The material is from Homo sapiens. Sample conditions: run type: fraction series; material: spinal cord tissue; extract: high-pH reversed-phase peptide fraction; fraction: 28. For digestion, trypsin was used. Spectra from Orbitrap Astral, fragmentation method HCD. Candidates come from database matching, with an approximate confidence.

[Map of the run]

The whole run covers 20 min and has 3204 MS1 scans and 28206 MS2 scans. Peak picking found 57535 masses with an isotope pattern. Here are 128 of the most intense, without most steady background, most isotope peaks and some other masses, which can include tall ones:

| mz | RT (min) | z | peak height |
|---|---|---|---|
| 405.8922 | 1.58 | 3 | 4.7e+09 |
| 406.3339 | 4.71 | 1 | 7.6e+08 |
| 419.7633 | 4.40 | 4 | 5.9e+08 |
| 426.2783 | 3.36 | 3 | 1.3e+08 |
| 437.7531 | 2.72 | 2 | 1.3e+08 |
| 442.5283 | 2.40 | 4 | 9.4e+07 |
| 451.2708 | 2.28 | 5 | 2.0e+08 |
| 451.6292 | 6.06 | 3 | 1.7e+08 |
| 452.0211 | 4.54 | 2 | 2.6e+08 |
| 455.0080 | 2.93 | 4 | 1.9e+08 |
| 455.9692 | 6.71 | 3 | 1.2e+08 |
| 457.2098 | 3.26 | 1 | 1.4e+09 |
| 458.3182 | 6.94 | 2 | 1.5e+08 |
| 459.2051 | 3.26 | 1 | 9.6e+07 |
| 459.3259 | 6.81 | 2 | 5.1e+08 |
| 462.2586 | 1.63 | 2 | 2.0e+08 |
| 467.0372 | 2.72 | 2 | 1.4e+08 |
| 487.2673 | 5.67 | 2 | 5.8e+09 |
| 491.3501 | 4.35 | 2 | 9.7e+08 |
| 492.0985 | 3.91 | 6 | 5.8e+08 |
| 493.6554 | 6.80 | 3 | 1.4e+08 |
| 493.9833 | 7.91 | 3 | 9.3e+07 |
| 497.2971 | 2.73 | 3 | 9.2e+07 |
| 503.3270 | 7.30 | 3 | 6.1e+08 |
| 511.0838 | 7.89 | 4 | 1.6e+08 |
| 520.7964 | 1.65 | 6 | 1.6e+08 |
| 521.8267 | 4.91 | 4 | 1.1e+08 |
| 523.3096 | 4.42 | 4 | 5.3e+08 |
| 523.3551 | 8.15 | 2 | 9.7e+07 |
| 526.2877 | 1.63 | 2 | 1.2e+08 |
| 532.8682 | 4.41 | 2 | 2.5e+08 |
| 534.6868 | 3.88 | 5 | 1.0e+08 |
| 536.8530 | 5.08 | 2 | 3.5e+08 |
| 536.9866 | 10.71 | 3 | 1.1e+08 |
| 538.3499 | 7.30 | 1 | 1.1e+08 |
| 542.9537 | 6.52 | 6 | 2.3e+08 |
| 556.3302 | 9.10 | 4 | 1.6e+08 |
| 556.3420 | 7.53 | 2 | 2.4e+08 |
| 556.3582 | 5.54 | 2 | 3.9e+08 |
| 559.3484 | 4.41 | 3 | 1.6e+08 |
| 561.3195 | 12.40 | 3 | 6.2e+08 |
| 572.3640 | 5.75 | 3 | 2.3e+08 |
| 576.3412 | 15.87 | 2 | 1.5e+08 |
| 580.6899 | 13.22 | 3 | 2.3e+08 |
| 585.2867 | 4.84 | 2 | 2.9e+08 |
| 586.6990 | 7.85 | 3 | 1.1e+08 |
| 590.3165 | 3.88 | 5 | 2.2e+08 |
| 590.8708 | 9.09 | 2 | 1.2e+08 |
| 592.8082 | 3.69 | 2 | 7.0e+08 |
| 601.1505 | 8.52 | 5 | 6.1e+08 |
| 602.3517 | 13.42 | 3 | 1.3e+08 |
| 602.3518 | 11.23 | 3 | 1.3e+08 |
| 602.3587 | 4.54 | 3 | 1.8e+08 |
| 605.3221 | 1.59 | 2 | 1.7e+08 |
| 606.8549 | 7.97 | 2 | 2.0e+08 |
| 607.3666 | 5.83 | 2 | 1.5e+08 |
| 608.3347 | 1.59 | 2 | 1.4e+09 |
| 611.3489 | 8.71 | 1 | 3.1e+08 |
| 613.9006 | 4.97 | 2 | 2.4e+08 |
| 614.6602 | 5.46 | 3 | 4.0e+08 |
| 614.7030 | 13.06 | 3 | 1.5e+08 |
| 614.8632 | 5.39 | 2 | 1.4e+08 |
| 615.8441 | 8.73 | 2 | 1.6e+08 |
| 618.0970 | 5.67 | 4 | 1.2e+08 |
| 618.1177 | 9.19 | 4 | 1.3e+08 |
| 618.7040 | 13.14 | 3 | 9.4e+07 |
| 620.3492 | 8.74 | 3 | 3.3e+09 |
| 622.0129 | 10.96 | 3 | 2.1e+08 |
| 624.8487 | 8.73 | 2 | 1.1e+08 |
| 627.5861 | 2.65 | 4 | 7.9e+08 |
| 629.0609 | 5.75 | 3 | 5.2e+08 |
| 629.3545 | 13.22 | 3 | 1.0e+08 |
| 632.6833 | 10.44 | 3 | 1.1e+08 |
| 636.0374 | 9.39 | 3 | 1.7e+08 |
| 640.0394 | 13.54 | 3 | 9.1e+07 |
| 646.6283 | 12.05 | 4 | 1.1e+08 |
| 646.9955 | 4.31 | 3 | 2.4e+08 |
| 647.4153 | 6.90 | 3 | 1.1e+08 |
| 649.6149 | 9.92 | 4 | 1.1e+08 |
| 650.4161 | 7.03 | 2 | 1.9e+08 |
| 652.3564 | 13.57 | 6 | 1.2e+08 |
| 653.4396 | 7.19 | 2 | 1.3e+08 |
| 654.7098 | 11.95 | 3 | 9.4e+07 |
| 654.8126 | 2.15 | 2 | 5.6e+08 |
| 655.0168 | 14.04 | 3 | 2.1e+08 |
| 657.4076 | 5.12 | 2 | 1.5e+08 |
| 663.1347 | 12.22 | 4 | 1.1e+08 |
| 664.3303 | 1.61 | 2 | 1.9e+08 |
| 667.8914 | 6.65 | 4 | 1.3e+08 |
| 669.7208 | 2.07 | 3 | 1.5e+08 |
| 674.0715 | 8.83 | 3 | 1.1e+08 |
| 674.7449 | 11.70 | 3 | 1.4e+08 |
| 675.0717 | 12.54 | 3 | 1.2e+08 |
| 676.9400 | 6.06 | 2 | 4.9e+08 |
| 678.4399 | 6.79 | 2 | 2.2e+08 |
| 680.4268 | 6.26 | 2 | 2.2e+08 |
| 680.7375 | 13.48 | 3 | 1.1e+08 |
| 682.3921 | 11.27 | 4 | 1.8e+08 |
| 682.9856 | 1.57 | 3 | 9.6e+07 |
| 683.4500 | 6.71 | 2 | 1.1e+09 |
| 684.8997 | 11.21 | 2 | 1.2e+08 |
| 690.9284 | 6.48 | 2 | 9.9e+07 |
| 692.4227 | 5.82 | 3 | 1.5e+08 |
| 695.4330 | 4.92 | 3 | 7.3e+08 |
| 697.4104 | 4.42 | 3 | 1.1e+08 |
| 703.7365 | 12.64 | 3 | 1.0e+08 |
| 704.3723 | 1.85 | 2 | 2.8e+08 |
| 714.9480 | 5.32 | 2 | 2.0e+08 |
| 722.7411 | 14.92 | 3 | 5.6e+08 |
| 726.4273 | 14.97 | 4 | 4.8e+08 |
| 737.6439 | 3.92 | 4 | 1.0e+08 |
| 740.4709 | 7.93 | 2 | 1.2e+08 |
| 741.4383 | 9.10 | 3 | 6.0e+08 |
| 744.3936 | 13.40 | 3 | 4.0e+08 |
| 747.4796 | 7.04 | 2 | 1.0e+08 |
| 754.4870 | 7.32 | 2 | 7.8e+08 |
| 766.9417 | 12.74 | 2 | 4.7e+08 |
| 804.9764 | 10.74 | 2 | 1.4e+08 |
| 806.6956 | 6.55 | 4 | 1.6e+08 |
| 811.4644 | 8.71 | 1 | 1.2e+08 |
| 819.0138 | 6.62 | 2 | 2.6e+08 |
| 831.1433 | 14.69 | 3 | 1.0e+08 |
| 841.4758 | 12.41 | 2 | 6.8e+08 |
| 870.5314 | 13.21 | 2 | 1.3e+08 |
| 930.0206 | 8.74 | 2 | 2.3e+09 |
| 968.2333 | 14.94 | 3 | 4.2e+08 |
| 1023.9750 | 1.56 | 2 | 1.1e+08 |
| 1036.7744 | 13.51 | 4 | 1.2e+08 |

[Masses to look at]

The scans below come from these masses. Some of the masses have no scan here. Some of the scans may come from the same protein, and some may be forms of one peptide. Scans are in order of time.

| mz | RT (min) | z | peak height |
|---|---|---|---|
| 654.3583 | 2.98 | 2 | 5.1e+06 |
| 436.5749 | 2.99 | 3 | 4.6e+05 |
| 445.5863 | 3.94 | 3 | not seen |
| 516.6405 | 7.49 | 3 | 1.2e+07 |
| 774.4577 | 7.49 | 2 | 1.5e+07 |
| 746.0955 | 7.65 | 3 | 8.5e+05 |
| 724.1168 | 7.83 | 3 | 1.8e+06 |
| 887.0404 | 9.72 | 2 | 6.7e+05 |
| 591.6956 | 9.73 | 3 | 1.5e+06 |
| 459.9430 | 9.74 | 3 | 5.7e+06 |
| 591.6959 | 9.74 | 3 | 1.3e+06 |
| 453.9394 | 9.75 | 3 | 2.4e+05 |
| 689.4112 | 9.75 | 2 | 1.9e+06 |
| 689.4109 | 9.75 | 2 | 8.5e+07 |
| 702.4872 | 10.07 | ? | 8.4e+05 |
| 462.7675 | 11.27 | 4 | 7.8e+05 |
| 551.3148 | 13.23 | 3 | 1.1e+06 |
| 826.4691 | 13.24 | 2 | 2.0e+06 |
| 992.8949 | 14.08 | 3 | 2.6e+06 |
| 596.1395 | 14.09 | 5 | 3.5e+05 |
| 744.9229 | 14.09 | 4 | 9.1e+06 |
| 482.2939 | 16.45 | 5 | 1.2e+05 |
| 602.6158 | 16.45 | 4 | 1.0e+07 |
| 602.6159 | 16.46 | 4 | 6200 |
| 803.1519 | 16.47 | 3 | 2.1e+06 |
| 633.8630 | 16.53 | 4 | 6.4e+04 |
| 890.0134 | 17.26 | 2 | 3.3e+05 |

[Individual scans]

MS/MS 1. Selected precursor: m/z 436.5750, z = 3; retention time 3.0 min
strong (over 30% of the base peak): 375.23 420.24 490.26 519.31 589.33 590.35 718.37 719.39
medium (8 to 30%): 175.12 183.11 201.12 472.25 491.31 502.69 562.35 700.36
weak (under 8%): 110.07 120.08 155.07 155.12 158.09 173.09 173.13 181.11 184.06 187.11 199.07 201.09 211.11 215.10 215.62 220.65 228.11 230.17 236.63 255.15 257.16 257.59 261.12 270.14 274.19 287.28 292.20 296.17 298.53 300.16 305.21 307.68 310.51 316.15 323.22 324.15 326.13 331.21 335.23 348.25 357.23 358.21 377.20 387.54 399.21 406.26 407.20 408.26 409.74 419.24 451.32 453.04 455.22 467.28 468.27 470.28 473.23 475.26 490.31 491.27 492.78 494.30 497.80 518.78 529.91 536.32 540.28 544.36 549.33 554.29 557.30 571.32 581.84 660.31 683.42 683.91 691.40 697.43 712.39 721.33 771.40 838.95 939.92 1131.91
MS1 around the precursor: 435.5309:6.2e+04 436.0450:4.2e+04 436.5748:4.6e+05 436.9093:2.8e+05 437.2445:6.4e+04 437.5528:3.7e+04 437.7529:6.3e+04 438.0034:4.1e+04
What it could be:
* [TMTpro]-DVAEVDTVR | 0.99
Source protein: Plectin (PLEC, Q15149)
Fragment matches: y1-NH3 (158.09), int AE-CO (173.09), int TV-CO (173.13), y1 (175.12), int TV-H2O (183.11), int VD-CO (187.11), int AE (201.09), int TV (201.12), int VD (215.10), y4-H2O++ (236.63), y2-NH3 (257.16), y2 (274.19), tag ion (305.21), int VDT (316.15), y3-H2O (357.23), y3-NH3 (358.21), y3 (375.23), b1 (420.24), y4-H2O (472.25), y4-NH3 (473.23), y4 (490.26), a2 (491.31), b2 (519.31), a3 (562.35), y5-H2O (571.32), y5 (589.33), b3 (590.35), y6-H2O (700.36), y6 (718.37), b4 (719.39), y7-H2O (771.40)

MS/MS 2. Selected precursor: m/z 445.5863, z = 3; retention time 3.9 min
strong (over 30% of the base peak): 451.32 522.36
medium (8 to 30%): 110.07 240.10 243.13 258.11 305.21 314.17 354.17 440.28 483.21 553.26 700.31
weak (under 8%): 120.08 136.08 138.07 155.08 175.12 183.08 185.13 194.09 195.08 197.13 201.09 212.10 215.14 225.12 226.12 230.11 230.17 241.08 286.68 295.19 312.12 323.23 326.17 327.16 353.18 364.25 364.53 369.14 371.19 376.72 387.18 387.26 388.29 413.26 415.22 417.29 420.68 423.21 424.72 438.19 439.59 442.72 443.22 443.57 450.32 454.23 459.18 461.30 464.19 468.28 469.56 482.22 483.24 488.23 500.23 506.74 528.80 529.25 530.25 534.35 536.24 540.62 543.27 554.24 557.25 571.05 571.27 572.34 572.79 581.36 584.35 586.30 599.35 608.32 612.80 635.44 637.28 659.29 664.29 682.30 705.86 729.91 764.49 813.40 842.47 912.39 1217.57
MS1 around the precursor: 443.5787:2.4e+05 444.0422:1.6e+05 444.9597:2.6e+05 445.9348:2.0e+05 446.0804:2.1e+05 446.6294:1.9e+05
What it could be:
* QELEAELAK[TMTpro] | 0.99
Source protein: Plectin (PLEC, Q15149)
Fragment matches: int EA-H2O (183.08), int LA (185.13), int EA (201.09), int EL-CO (215.14), int EL-H2O (225.12), a2 (230.11), b2-H2O (240.10), b2-NH3 (241.08), int EL (243.13), b2 (258.11), tag ion (305.21), int LEA (314.17), b3-H2O (353.18), b3-NH3 (354.17), b3 (371.19), y1 (451.32), b4-H2O (482.22), b4-NH3 (483.21), b4 (500.23), y2 (522.36), a5 (543.27), b5-H2O (553.26), b5-NH3 (554.24), b5 (571.27), y3 (635.44), b6-H2O (682.30), b6 (700.31), y4 (764.49), b7 (813.40)

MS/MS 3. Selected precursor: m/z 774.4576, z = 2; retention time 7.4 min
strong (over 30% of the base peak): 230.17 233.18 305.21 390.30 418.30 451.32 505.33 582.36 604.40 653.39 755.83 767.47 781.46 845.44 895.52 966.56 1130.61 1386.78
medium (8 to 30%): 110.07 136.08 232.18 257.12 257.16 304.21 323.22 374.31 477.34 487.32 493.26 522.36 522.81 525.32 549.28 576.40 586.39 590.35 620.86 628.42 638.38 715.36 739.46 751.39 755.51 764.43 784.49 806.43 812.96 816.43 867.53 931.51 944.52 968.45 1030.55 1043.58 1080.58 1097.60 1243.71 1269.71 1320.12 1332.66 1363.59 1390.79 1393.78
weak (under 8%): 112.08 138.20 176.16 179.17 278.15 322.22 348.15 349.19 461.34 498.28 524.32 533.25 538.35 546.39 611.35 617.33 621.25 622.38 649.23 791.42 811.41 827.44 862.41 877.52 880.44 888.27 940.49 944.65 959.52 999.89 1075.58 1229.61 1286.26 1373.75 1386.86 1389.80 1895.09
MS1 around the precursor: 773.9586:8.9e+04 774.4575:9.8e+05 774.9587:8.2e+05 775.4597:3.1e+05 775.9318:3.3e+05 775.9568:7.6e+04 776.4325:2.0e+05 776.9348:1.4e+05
What it could be:
* [TMTpro]-LSVYQAMK[TMTpro] | 0.99
Source protein: Plectin (PLEC, Q15149)
Fragment matches: imm Y (136.08), tag ion (305.21), a1 (390.30), b1 (418.30), y1 (451.32), a2 (477.34), b2-H2O (487.32), b2 (505.33), a3 (576.40), y2 (582.36), b3-H2O (586.39), b3 (604.40), y3 (653.39), a4 (739.46), y4-NH3 (764.43), b4 (767.47), y4 (781.46), a5 (867.53), b5-H2O (877.52), b5 (895.52), y5 (944.52), b6 (966.56), y6 (1043.58), b7-NH3 (1080.58), b7 (1097.60), y7 (1130.61)

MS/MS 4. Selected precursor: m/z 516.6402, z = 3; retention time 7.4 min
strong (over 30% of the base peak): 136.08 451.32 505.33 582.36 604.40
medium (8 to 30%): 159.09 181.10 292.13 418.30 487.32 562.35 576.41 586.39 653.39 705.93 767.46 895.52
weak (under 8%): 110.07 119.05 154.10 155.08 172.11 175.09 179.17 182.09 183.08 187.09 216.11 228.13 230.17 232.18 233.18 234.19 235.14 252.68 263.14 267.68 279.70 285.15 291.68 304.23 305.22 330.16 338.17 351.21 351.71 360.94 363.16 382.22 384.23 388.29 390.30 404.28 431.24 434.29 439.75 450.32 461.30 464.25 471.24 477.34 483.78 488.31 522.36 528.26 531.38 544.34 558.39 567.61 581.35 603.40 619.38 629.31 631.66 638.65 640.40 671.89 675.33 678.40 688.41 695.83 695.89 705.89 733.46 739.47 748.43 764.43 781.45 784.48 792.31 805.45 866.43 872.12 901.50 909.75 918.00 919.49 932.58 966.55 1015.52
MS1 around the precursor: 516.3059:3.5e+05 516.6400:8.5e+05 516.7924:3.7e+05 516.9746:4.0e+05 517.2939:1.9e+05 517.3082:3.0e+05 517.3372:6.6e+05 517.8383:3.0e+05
Same neutral mass as scan 3, at another charge and at about the same time. Recurring here: scan 3's b3, b4, b5, b6, y1, y2, y3 and y4.
What it could be:
* [TMTpro]-LSVYQAMK[TMTpro] | 0.99
Source protein: Plectin (PLEC, Q15149)
Fragment matches: imm Y (136.08), int VY-CO (235.14), int VY (263.14), y2++ (291.68), int YQ (292.13), int YQA (363.16), a1 (390.30), b1 (418.30), y1-NH3 (434.29), y1 (451.32), y5-NH3++ (464.25), a2 (477.34), b2-H2O (487.32), b2 (505.33), a3 (576.41), y2 (582.36), b3-H2O (586.39), b3 (604.40), y3 (653.39), a4 (739.47), y4-NH3 (764.43), b4 (767.46), y4 (781.45), b5 (895.52), b6 (966.55)

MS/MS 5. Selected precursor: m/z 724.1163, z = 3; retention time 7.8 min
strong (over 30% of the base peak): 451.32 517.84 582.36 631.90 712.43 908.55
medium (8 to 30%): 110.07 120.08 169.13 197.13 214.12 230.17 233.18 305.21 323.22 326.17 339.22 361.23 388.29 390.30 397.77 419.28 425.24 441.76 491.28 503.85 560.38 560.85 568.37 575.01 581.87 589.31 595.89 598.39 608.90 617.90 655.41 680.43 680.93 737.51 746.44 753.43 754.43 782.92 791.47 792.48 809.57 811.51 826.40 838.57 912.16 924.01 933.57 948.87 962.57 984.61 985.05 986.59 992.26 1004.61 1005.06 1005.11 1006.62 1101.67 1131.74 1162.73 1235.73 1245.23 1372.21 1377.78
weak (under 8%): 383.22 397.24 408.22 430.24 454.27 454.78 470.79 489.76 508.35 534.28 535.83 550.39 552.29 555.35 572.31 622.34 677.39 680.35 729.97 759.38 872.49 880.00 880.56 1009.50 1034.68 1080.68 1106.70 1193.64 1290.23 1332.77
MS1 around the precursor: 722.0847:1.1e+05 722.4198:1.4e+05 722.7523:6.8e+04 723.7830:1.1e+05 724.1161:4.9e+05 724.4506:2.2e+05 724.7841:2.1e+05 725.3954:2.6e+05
What it could be:
* [TMTpro]-K[TMTpro]TPVEVPVGGFK[TMTpro] | 0.99
Source protein: Plectin (PLEC, Q15149)
Fragment matches: imm F (120.08), int VGG (214.12), tag ion (305.21), int PVE (326.17), int PVEV (425.24), y1 (451.32), y6++ (454.78), b4++ (517.84), b5++ (582.36), y2 (598.39), b6++ (631.90), y3 (655.41), b7++ (680.43), b7++ iso1 (680.93), y4 (712.43), b8++ (729.97), b1 (737.51), y5 (811.51), b2 (838.57), y6 (908.55), b4 (1034.68), y9 (1235.73), y10 (1332.77)

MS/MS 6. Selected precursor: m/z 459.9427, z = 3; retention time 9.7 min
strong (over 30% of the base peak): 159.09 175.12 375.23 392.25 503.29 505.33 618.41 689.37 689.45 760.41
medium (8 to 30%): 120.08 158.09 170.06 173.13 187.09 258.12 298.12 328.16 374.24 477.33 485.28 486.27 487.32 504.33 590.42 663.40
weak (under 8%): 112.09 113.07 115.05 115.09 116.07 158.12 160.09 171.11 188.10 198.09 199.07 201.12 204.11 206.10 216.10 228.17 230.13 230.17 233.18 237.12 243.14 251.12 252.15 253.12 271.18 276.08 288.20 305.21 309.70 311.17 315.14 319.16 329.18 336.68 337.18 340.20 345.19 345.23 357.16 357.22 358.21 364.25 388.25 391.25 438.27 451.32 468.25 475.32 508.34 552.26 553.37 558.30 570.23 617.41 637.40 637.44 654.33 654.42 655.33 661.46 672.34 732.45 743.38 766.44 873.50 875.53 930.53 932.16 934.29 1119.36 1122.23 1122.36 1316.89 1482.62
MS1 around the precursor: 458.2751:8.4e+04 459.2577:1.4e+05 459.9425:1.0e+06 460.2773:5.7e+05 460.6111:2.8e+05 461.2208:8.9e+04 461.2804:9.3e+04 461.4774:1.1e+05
What it could be:
* [TMTpro]-SLLAWQSLR | 0.99
Source protein: Plectin (PLEC, Q15149)
Fragment matches: imm R-NH3 (112.09), y1-NH3 (158.09), imm W (159.09), imm W iso1 (160.09), int SL-CO (173.13), y1 (175.12), int QS-CO (188.10), int QS-H2O (198.09), int SL (201.12), int QS (216.10), int AW-CO (230.13), y4-H2O++ (243.14), y4++ (252.15), int AW (258.12), y2-NH3 (271.18), y2 (288.20), tag ion (305.21), int QSL-H2O (311.17), int WQ (315.14), int QSL (329.18), y5-NH3++ (336.68), y5++ (345.19), y3-H2O (357.22), y3-NH3 (358.21), a1 (364.25), y3 (375.23), b1 (392.25), a2 (477.33), y4-H2O (485.28), y4-NH3 (486.27), b2-H2O (487.32), y4 (503.29), b2 (505.33), a3 (590.42), b3 (618.41), a4 (661.46), y5-NH3 (672.34), y5 (689.37), b4 (689.45), y6-NH3 (743.38), y6 (760.41), y7 (873.50), b5 (875.53)

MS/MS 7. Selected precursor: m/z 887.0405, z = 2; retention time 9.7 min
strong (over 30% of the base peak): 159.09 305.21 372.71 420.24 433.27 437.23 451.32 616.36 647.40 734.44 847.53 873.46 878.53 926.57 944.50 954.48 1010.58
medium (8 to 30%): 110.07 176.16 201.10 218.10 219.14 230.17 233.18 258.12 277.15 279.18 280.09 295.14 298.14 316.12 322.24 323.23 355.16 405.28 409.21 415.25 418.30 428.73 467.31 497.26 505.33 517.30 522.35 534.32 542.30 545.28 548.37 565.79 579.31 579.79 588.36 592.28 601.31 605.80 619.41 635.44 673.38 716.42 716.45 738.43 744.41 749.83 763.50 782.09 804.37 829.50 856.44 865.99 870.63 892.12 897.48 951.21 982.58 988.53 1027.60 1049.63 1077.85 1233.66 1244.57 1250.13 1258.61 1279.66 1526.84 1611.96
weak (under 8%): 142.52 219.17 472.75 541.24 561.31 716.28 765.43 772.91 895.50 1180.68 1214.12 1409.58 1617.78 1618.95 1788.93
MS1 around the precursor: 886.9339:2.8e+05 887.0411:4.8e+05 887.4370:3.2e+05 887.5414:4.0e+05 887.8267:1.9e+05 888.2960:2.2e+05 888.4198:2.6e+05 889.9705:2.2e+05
What it could be:
* [TMTpro]-QTLSIYQALK[TMTpro] | 0.98
Source protein: Plectin (PLEC, Q15149)
Fragment matches: tag ion (305.21), a1 (405.28), int TLSI (415.25), b1 (433.27), y1 (451.32), b2-NH3 (517.30), b2 (534.32), a3 (619.41), y3 (635.44), b3 (647.40), b4-H2O (716.42), b4 (734.44), y4 (763.50), b5-H2O (829.50), b5 (847.53), parent-NH3++ (878.53), y5 (926.57), a6 (982.58), b6 (1010.58)

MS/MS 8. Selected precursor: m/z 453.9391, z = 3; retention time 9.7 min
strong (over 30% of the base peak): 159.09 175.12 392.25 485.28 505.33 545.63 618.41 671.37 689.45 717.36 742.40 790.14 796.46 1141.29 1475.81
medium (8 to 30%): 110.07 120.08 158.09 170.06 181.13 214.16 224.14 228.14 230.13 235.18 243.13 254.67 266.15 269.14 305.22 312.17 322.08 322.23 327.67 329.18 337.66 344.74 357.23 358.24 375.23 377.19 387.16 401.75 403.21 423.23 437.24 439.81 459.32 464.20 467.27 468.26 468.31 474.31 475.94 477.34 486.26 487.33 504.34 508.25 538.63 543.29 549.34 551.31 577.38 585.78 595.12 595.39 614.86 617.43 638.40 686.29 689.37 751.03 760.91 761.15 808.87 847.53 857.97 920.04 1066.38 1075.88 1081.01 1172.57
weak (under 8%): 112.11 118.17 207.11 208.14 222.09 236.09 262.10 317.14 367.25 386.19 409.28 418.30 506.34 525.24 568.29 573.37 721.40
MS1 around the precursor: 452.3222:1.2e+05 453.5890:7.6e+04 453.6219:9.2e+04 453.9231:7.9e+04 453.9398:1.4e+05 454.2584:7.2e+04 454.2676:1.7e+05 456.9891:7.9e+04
Relative to scan 6, the neutral mass is about 18.01 Da lighter. Shared peaks include scan 6's b1, b2, b3, b4 and y1. Shifted by that mass: that scan's y3 to 357.23, y4 to 485.28, y5 to 671.37, y6 to 742.40.
What it could be:
* [TMTpro]-SLLAWQS[Dehydrated]LR | 0.70
* something unlisted | 0.30
Source protein: Plectin (PLEC, Q15149), if the peptide is right
Fragment matches: y1-NH3 (158.09), imm W (159.09), y1 (175.12), y5-NH3++ (327.67), y3 (357.23), b1 (392.25), y4-H2O (467.27), y4-NH3 (468.26), a2 (477.34), y4 (485.28), b2-H2O (487.33), b2 (505.33), b3 (618.41), y5 (671.37), b4 (689.45), y6 (742.40)

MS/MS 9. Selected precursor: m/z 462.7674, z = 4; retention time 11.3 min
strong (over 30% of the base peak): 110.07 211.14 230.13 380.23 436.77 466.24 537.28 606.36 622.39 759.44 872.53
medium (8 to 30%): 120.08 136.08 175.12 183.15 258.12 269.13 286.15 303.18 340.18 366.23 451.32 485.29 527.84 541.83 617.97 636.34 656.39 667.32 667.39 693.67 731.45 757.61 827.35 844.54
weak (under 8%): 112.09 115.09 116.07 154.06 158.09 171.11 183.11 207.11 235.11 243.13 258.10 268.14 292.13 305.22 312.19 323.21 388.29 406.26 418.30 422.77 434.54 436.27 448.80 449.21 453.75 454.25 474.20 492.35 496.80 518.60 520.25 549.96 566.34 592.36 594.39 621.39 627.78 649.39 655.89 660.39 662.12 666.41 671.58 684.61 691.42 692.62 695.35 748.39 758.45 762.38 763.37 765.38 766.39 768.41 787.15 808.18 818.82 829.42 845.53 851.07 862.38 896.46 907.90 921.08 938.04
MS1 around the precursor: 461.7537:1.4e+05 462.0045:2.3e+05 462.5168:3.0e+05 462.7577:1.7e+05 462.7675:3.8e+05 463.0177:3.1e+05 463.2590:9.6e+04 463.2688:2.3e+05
What it could be:
* [TMTpro]-LGFHLPLEVAYQR at M+1 | 0.99
Source protein: Plectin (PLEC, Q15149)
Fragment matches: imm H (110.07), imm R-NH3 (112.09), imm F (120.08), imm Y (136.08), y1-NH3 (158.09), int VA (171.11), y1 (175.12), int LP-CO (183.15), int AY-CO (207.11), int LP (211.14), int AY (235.11), int LE (243.13), y2-NH3 (286.15), int YQ (292.13), y2 (303.18), tag ion (305.22), int PLE (340.18), b4++ (380.23), b1 (418.30), b5++ (436.77), y3-NH3 (449.21), y3 (466.24), b6++ (485.29), y4-NH3 (520.25), y4 (537.28), b7++ (541.83), a3 (594.39), b8++ (606.36), b3 (622.39), y5 (636.34), b9++ (655.89), b9++ iso1 (656.39), b10++ (691.42), a4 (731.45), b4 (759.44), y6 (765.38), y6 iso1 (766.39), b5 (872.53)

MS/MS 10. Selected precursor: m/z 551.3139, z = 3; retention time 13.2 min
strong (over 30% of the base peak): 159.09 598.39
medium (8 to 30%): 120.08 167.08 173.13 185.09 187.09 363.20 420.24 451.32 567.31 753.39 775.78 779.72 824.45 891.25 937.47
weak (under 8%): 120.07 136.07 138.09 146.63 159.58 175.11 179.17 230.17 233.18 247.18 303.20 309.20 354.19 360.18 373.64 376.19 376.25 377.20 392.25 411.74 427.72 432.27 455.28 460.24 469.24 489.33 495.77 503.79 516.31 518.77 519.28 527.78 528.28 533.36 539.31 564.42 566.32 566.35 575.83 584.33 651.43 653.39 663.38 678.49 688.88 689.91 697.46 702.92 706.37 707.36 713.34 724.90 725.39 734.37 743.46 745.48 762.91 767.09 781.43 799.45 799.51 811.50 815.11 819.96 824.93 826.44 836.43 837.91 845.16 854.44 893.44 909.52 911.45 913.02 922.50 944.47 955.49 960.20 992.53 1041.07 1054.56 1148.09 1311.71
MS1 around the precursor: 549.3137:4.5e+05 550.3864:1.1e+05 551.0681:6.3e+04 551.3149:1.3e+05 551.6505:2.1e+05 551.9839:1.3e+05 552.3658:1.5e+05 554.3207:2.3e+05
What it could be:
* [TMTpro]-DFWTTVFK[TMTpro] | 0.99
Source protein: Trafficking protein particle complex subunit 6B (TRAPPC6B, Q86SZ2)
Fragment matches: imm F (120.08), imm W (159.09), a1 (392.25), b1 (420.24), y1 (451.32), a2 (539.31), b2 (567.31), y2 (598.39), y3 (697.46), a3 (725.39), b3 (753.39), a4 (826.44), b4-H2O (836.43), b4 (854.44), b5-H2O (937.47), b5 (955.49), b6 (1054.56)

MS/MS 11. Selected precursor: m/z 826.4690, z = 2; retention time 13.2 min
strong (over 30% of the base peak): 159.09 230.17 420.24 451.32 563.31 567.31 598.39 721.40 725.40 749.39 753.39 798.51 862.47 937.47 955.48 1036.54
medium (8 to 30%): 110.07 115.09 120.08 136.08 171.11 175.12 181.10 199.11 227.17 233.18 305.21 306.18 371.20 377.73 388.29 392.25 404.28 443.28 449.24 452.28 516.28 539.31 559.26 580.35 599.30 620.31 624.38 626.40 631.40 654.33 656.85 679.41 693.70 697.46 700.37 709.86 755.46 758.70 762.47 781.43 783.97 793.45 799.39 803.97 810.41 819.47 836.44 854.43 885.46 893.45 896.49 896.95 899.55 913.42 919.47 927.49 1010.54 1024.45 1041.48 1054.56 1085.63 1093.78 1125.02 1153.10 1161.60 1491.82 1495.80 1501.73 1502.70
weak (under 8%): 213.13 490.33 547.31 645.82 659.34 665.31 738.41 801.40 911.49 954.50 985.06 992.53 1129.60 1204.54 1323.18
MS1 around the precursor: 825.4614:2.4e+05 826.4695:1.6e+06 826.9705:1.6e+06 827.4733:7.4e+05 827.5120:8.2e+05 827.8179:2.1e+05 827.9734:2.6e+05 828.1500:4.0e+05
Same neutral mass as scan 10, at another charge and at about the same time. The peaks in common include scan 10's b2, b3, b4, b5, b6, y1, y2 and y3.
What it could be:
* [TMTpro]-DFWTTVFK[TMTpro] | 0.99
Source protein: Trafficking protein particle complex subunit 6B (TRAPPC6B, Q86SZ2)
Fragment matches: imm F (120.08), imm W (159.09), tag ion (305.21), a1 (392.25), b1 (420.24), int TTVF (449.24), y1 (451.32), a2 (539.31), b2 (567.31), y2 (598.39), y3 (697.46), a3 (725.40), b3 (753.39), y4 (798.51), b4-H2O (836.44), b4 (854.43), y5 (899.55), a5 (927.49), b5-H2O (937.47), b5 (955.48), b6-H2O (1036.54), b6 (1054.56), y6 (1085.63)

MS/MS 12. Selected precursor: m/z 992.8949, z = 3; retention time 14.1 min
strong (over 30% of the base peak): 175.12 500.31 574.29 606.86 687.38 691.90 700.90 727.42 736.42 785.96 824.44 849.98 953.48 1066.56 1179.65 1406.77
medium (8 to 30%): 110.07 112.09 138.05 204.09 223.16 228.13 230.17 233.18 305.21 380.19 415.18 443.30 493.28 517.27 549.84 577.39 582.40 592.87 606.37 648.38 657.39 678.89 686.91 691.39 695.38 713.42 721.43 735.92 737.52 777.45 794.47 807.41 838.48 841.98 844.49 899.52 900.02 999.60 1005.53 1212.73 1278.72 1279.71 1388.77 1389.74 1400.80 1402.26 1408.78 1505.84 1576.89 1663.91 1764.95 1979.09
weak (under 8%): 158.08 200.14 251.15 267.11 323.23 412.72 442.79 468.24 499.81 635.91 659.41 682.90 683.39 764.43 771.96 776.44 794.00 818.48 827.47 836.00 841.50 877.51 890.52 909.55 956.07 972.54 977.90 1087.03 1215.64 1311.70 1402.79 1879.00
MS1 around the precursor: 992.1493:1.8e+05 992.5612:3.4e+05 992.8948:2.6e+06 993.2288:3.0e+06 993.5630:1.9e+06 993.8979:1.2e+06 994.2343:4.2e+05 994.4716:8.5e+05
What it could be:
* [TMTpro]-K[TMTpro]FDVNTSAVQVLIEHIGNLDR | 0.99
Source protein: Clathrin heavy chain 1 (CLTC, Q00610)
Fragment matches: imm H (110.07), imm R-NH3 (112.09), y1 (175.12), int VQ-CO (200.14), int HI-CO (223.16), int VQ (228.13), int HI (251.15), int EH (267.11), tag ion (305.21), int IEH (380.19), y7++ (412.72), b2++ (442.79), y8-H2O++ (468.24), int LIEH (493.28), b3++ (500.31), y4 (517.27), b4++ (549.84), y5 (574.29), b5++ (606.86), b6-H2O++ (648.38), b6++ (657.39), y6 (687.38), b7-H2O++ (691.90), y12-NH3++ (695.38), b7++ (700.90), b8-H2O++ (727.42), b8++ (736.42), b1 (737.52), b9-NH3++ (777.45), b9++ (785.96), y7-NH3 (807.41), y7 (824.44), b10++ (849.98), b11-H2O++ (890.52), b11++ (899.52), b11++ iso1 (900.02), y8 (953.48), b12++ (956.07), b3 (999.60), y9 (1066.56), y10 (1179.65), b5 (1212.73), y11 (1278.72), y12-H2O (1388.77), y12-NH3 (1389.74), b7 (1400.80), y12 (1406.77), y13 (1505.84), y14 (1576.89), y15 (1663.91), y16 (1764.95), y17 (1879.00)

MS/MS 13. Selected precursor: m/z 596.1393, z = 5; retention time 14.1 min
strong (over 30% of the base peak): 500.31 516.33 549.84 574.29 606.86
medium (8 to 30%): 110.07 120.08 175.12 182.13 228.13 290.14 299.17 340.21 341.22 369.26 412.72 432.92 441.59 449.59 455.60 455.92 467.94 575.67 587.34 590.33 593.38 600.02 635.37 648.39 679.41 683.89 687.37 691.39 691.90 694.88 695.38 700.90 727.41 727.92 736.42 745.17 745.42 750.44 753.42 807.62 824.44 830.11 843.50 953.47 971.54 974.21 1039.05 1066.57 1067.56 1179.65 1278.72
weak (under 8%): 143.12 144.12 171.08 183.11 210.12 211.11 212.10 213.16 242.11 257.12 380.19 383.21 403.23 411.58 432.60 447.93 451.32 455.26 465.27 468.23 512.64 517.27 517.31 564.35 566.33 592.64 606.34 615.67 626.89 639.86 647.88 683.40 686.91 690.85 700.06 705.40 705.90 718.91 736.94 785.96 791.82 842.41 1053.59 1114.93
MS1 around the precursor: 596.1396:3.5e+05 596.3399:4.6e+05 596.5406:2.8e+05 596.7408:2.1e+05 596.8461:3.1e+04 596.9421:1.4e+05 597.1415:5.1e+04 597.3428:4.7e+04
Same neutral mass as scan 12, in a different charge state and at about the same time. The peaks in common include that scan's y5, y6, y7, y7++, y8, y9, y10 and y11.
What it could be:
* [TMTpro]-K[TMTpro]FDVNTSAVQVLIEHIGNLDR | 0.99
Source protein: Clathrin heavy chain 1 (CLTC, Q00610)
Fragment matches: imm H (110.07), imm F (120.08), y1 (175.12), int VL (213.16), int VQ (228.13), y2 (290.14), int AVQ (299.17), int QVL (341.22), b1++ (369.26), int IEH (380.19), y3 (403.23), y7++ (412.72), y8-H2O++ (468.23), b3++ (500.31), y4 (517.27), b4++ (549.84), y5 (574.29), y10++ (590.33), b5++ (606.86), y11++ (639.86), b6-H2O++ (648.39), y6 (687.37), b7-H2O++ (691.90), y12-H2O++ (694.88), y12-NH3++ (695.38), b7++ (700.90), b8-H2O++ (727.41), b8-NH3++ (727.92), b8++ (736.42), y13++ (753.42), b9++ (785.96), y7 (824.44), y8 (953.47), y9 (1066.57), y10 (1179.65), y11 (1278.72)

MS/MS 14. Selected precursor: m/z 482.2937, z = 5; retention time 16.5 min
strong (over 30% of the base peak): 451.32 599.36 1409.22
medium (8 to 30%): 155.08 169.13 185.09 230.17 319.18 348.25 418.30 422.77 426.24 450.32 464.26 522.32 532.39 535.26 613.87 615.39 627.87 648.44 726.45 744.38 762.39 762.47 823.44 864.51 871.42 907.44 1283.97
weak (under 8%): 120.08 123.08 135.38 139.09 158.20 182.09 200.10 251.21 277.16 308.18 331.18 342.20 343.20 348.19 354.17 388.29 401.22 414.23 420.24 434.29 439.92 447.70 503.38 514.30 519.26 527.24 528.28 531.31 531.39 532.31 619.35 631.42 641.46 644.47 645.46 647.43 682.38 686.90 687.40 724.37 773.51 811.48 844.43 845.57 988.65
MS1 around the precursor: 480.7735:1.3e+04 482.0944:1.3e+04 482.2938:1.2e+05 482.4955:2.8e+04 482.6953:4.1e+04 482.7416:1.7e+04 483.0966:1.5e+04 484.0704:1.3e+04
What it could be:
* [TMTpro]-LLLEAQAATGFLLDPVK[TMTpro] | 0.99
Source protein: Plectin (PLEC, Q15149)
Fragment matches: imm F (120.08), b1 (418.30), y1-NH3 (434.29), y1 (451.32), a2 (503.38), b2 (531.39), b3 (644.47), y3 (647.43), y4 (762.47), b4 (773.51), y6 (988.65)

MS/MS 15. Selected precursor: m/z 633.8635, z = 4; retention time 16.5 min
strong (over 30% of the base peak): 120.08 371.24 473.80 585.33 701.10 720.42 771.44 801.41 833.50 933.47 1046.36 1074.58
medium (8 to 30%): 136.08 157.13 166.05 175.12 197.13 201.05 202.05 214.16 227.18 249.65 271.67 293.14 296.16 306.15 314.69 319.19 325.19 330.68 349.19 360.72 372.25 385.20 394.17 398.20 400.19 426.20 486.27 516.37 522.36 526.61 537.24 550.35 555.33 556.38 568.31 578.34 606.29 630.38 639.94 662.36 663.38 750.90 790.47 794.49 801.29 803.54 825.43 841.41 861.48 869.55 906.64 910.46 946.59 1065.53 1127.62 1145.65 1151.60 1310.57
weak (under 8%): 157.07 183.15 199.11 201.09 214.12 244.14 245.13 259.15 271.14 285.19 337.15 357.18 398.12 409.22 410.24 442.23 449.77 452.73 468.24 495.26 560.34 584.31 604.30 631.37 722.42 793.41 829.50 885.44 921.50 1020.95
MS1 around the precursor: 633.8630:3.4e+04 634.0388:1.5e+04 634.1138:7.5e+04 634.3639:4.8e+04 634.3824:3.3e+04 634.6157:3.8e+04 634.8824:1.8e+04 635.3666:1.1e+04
What it could be:
* [TMTpro]-ATTAALLLEAQAATGFLVDPVR | 0.90
Source protein: Plectin (PLEC, Q15149)
Fragment matches: imm F (120.08), y1 (175.12), int AQA (271.14), int TGF (306.15), y3 (371.24), int LEAQ (442.23), y4 (486.27), a3 (550.35), b3-H2O (560.34), y5-NH3 (568.31), b3 (578.34), y5 (585.33), b4-H2O (631.37), b5 (720.42), b6 (833.50), b7 (946.59), y10 (1074.58), y11-H2O (1127.62), y11 (1145.65)

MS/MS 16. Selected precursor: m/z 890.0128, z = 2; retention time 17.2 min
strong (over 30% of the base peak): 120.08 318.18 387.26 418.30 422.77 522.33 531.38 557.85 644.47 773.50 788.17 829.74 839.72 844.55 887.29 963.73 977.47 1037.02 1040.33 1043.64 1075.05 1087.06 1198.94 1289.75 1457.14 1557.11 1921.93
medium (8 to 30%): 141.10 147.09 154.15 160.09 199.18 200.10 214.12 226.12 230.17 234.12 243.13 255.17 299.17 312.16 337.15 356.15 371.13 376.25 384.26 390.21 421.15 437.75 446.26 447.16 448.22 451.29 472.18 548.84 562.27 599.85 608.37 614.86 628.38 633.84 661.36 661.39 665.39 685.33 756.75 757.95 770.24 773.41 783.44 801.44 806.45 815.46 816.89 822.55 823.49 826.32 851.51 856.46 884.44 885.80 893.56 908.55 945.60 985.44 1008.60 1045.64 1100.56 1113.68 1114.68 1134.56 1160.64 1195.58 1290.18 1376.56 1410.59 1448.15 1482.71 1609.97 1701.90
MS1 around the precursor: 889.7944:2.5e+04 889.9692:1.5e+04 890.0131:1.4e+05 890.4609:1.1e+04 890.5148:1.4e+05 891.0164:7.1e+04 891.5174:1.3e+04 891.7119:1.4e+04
Against scan 14, the neutral mass is about 628.42 Da lighter. Recurring here: scan 14's b1, b2, b3 and b4.
What it could be:
* [TMTpro]-LLLEAQAATGFLLD | 0.60
* [TMTpro]-ILLEAQAATGFIID | 0.25
* something unlisted | 0.15
Source protein: Plectin (PLEC, Q15149) (or a close relative)
Fragment matches for the first candidate: imm F (120.08), b1 (418.30), b2 (531.38), b3 (644.47), b4 (773.50), b5 (844.55), b7 (1043.64), b8 (1114.68)

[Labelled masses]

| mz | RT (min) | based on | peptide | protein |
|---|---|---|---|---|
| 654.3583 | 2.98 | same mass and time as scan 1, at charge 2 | [TMTpro]-DVAEVDTVR | PLEC |
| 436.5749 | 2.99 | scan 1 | [TMTpro]-DVAEVDTVR | PLEC |
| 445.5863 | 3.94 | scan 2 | QELEAELAK[TMTpro] | PLEC |
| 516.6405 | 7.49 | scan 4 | [TMTpro]-LSVYQAMK[TMTpro] | PLEC |
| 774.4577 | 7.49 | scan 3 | [TMTpro]-LSVYQAMK[TMTpro] | PLEC |
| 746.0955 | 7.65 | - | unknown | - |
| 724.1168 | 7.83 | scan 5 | [TMTpro]-K[TMTpro]TPVEVPVGGFK[TMTpro] | PLEC |
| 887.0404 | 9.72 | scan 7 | [TMTpro]-QTLSIYQALK[TMTpro] | PLEC |
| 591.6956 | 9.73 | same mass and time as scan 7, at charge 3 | [TMTpro]-QTLSIYQALK[TMTpro] | PLEC |
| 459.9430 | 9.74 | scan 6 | [TMTpro]-SLLAWQSLR | PLEC |
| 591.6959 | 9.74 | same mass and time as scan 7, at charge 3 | [TMTpro]-QTLSIYQALK[TMTpro] | PLEC |
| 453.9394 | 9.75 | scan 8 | [TMTpro]-SLLAWQS[Dehydrated]LR (uncertain) | PLEC, if the peptide is right |
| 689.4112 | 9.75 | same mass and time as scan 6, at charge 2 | [TMTpro]-SLLAWQSLR | PLEC |
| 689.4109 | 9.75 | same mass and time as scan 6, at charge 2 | [TMTpro]-SLLAWQSLR | PLEC |
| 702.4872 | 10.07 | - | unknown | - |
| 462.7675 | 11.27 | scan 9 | [TMTpro]-LGFHLPLEVAYQR at M+1 | PLEC |
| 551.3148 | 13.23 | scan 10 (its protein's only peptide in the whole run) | [TMTpro]-DFWTTVFK[TMTpro] | TRAPPC6B (rests on one peptide) |
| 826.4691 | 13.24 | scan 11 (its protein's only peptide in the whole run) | [TMTpro]-DFWTTVFK[TMTpro] | TRAPPC6B (rests on one peptide) |
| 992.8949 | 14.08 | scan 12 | [TMTpro]-K[TMTpro]FDVNTSAVQVLIEHIGNLDR | CLTC |
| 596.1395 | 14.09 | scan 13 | [TMTpro]-K[TMTpro]FDVNTSAVQVLIEHIGNLDR | CLTC |
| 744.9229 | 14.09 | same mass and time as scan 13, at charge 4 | [TMTpro]-K[TMTpro]FDVNTSAVQVLIEHIGNLDR | CLTC |
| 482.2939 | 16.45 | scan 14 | [TMTpro]-LLLEAQAATGFLLDPVK[TMTpro] | PLEC |
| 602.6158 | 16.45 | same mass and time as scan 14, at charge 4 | [TMTpro]-LLLEAQAATGFLLDPVK[TMTpro] | PLEC |
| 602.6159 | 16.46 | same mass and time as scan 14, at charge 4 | [TMTpro]-LLLEAQAATGFLLDPVK[TMTpro] | PLEC |
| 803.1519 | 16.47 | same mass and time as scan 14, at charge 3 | [TMTpro]-LLLEAQAATGFLLDPVK[TMTpro] | PLEC |
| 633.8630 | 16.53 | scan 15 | [TMTpro]-ATTAALLLEAQAATGFLVDPVR | PLEC |
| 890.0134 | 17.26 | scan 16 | [TMTpro]-LLLEAQAATGFLLD (I or L uncertain) | PLEC (or a close relative) |

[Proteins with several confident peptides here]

- Scans 1, 2, 3, 4, 5, 6, 7, 9, 14, 15 and 16: 10 peptides of Plectin (PLEC, Q15149). These scans cover residues 1029-1037, 1888-1896, 3146-3154, 3373-3384, 3519-3540, 3839-3848, 3859-3875, 3951-3963 and 4084-4091 of its 4684 residues. 1 of the peptides could also come from a close relative. Scan 8 may belong here too.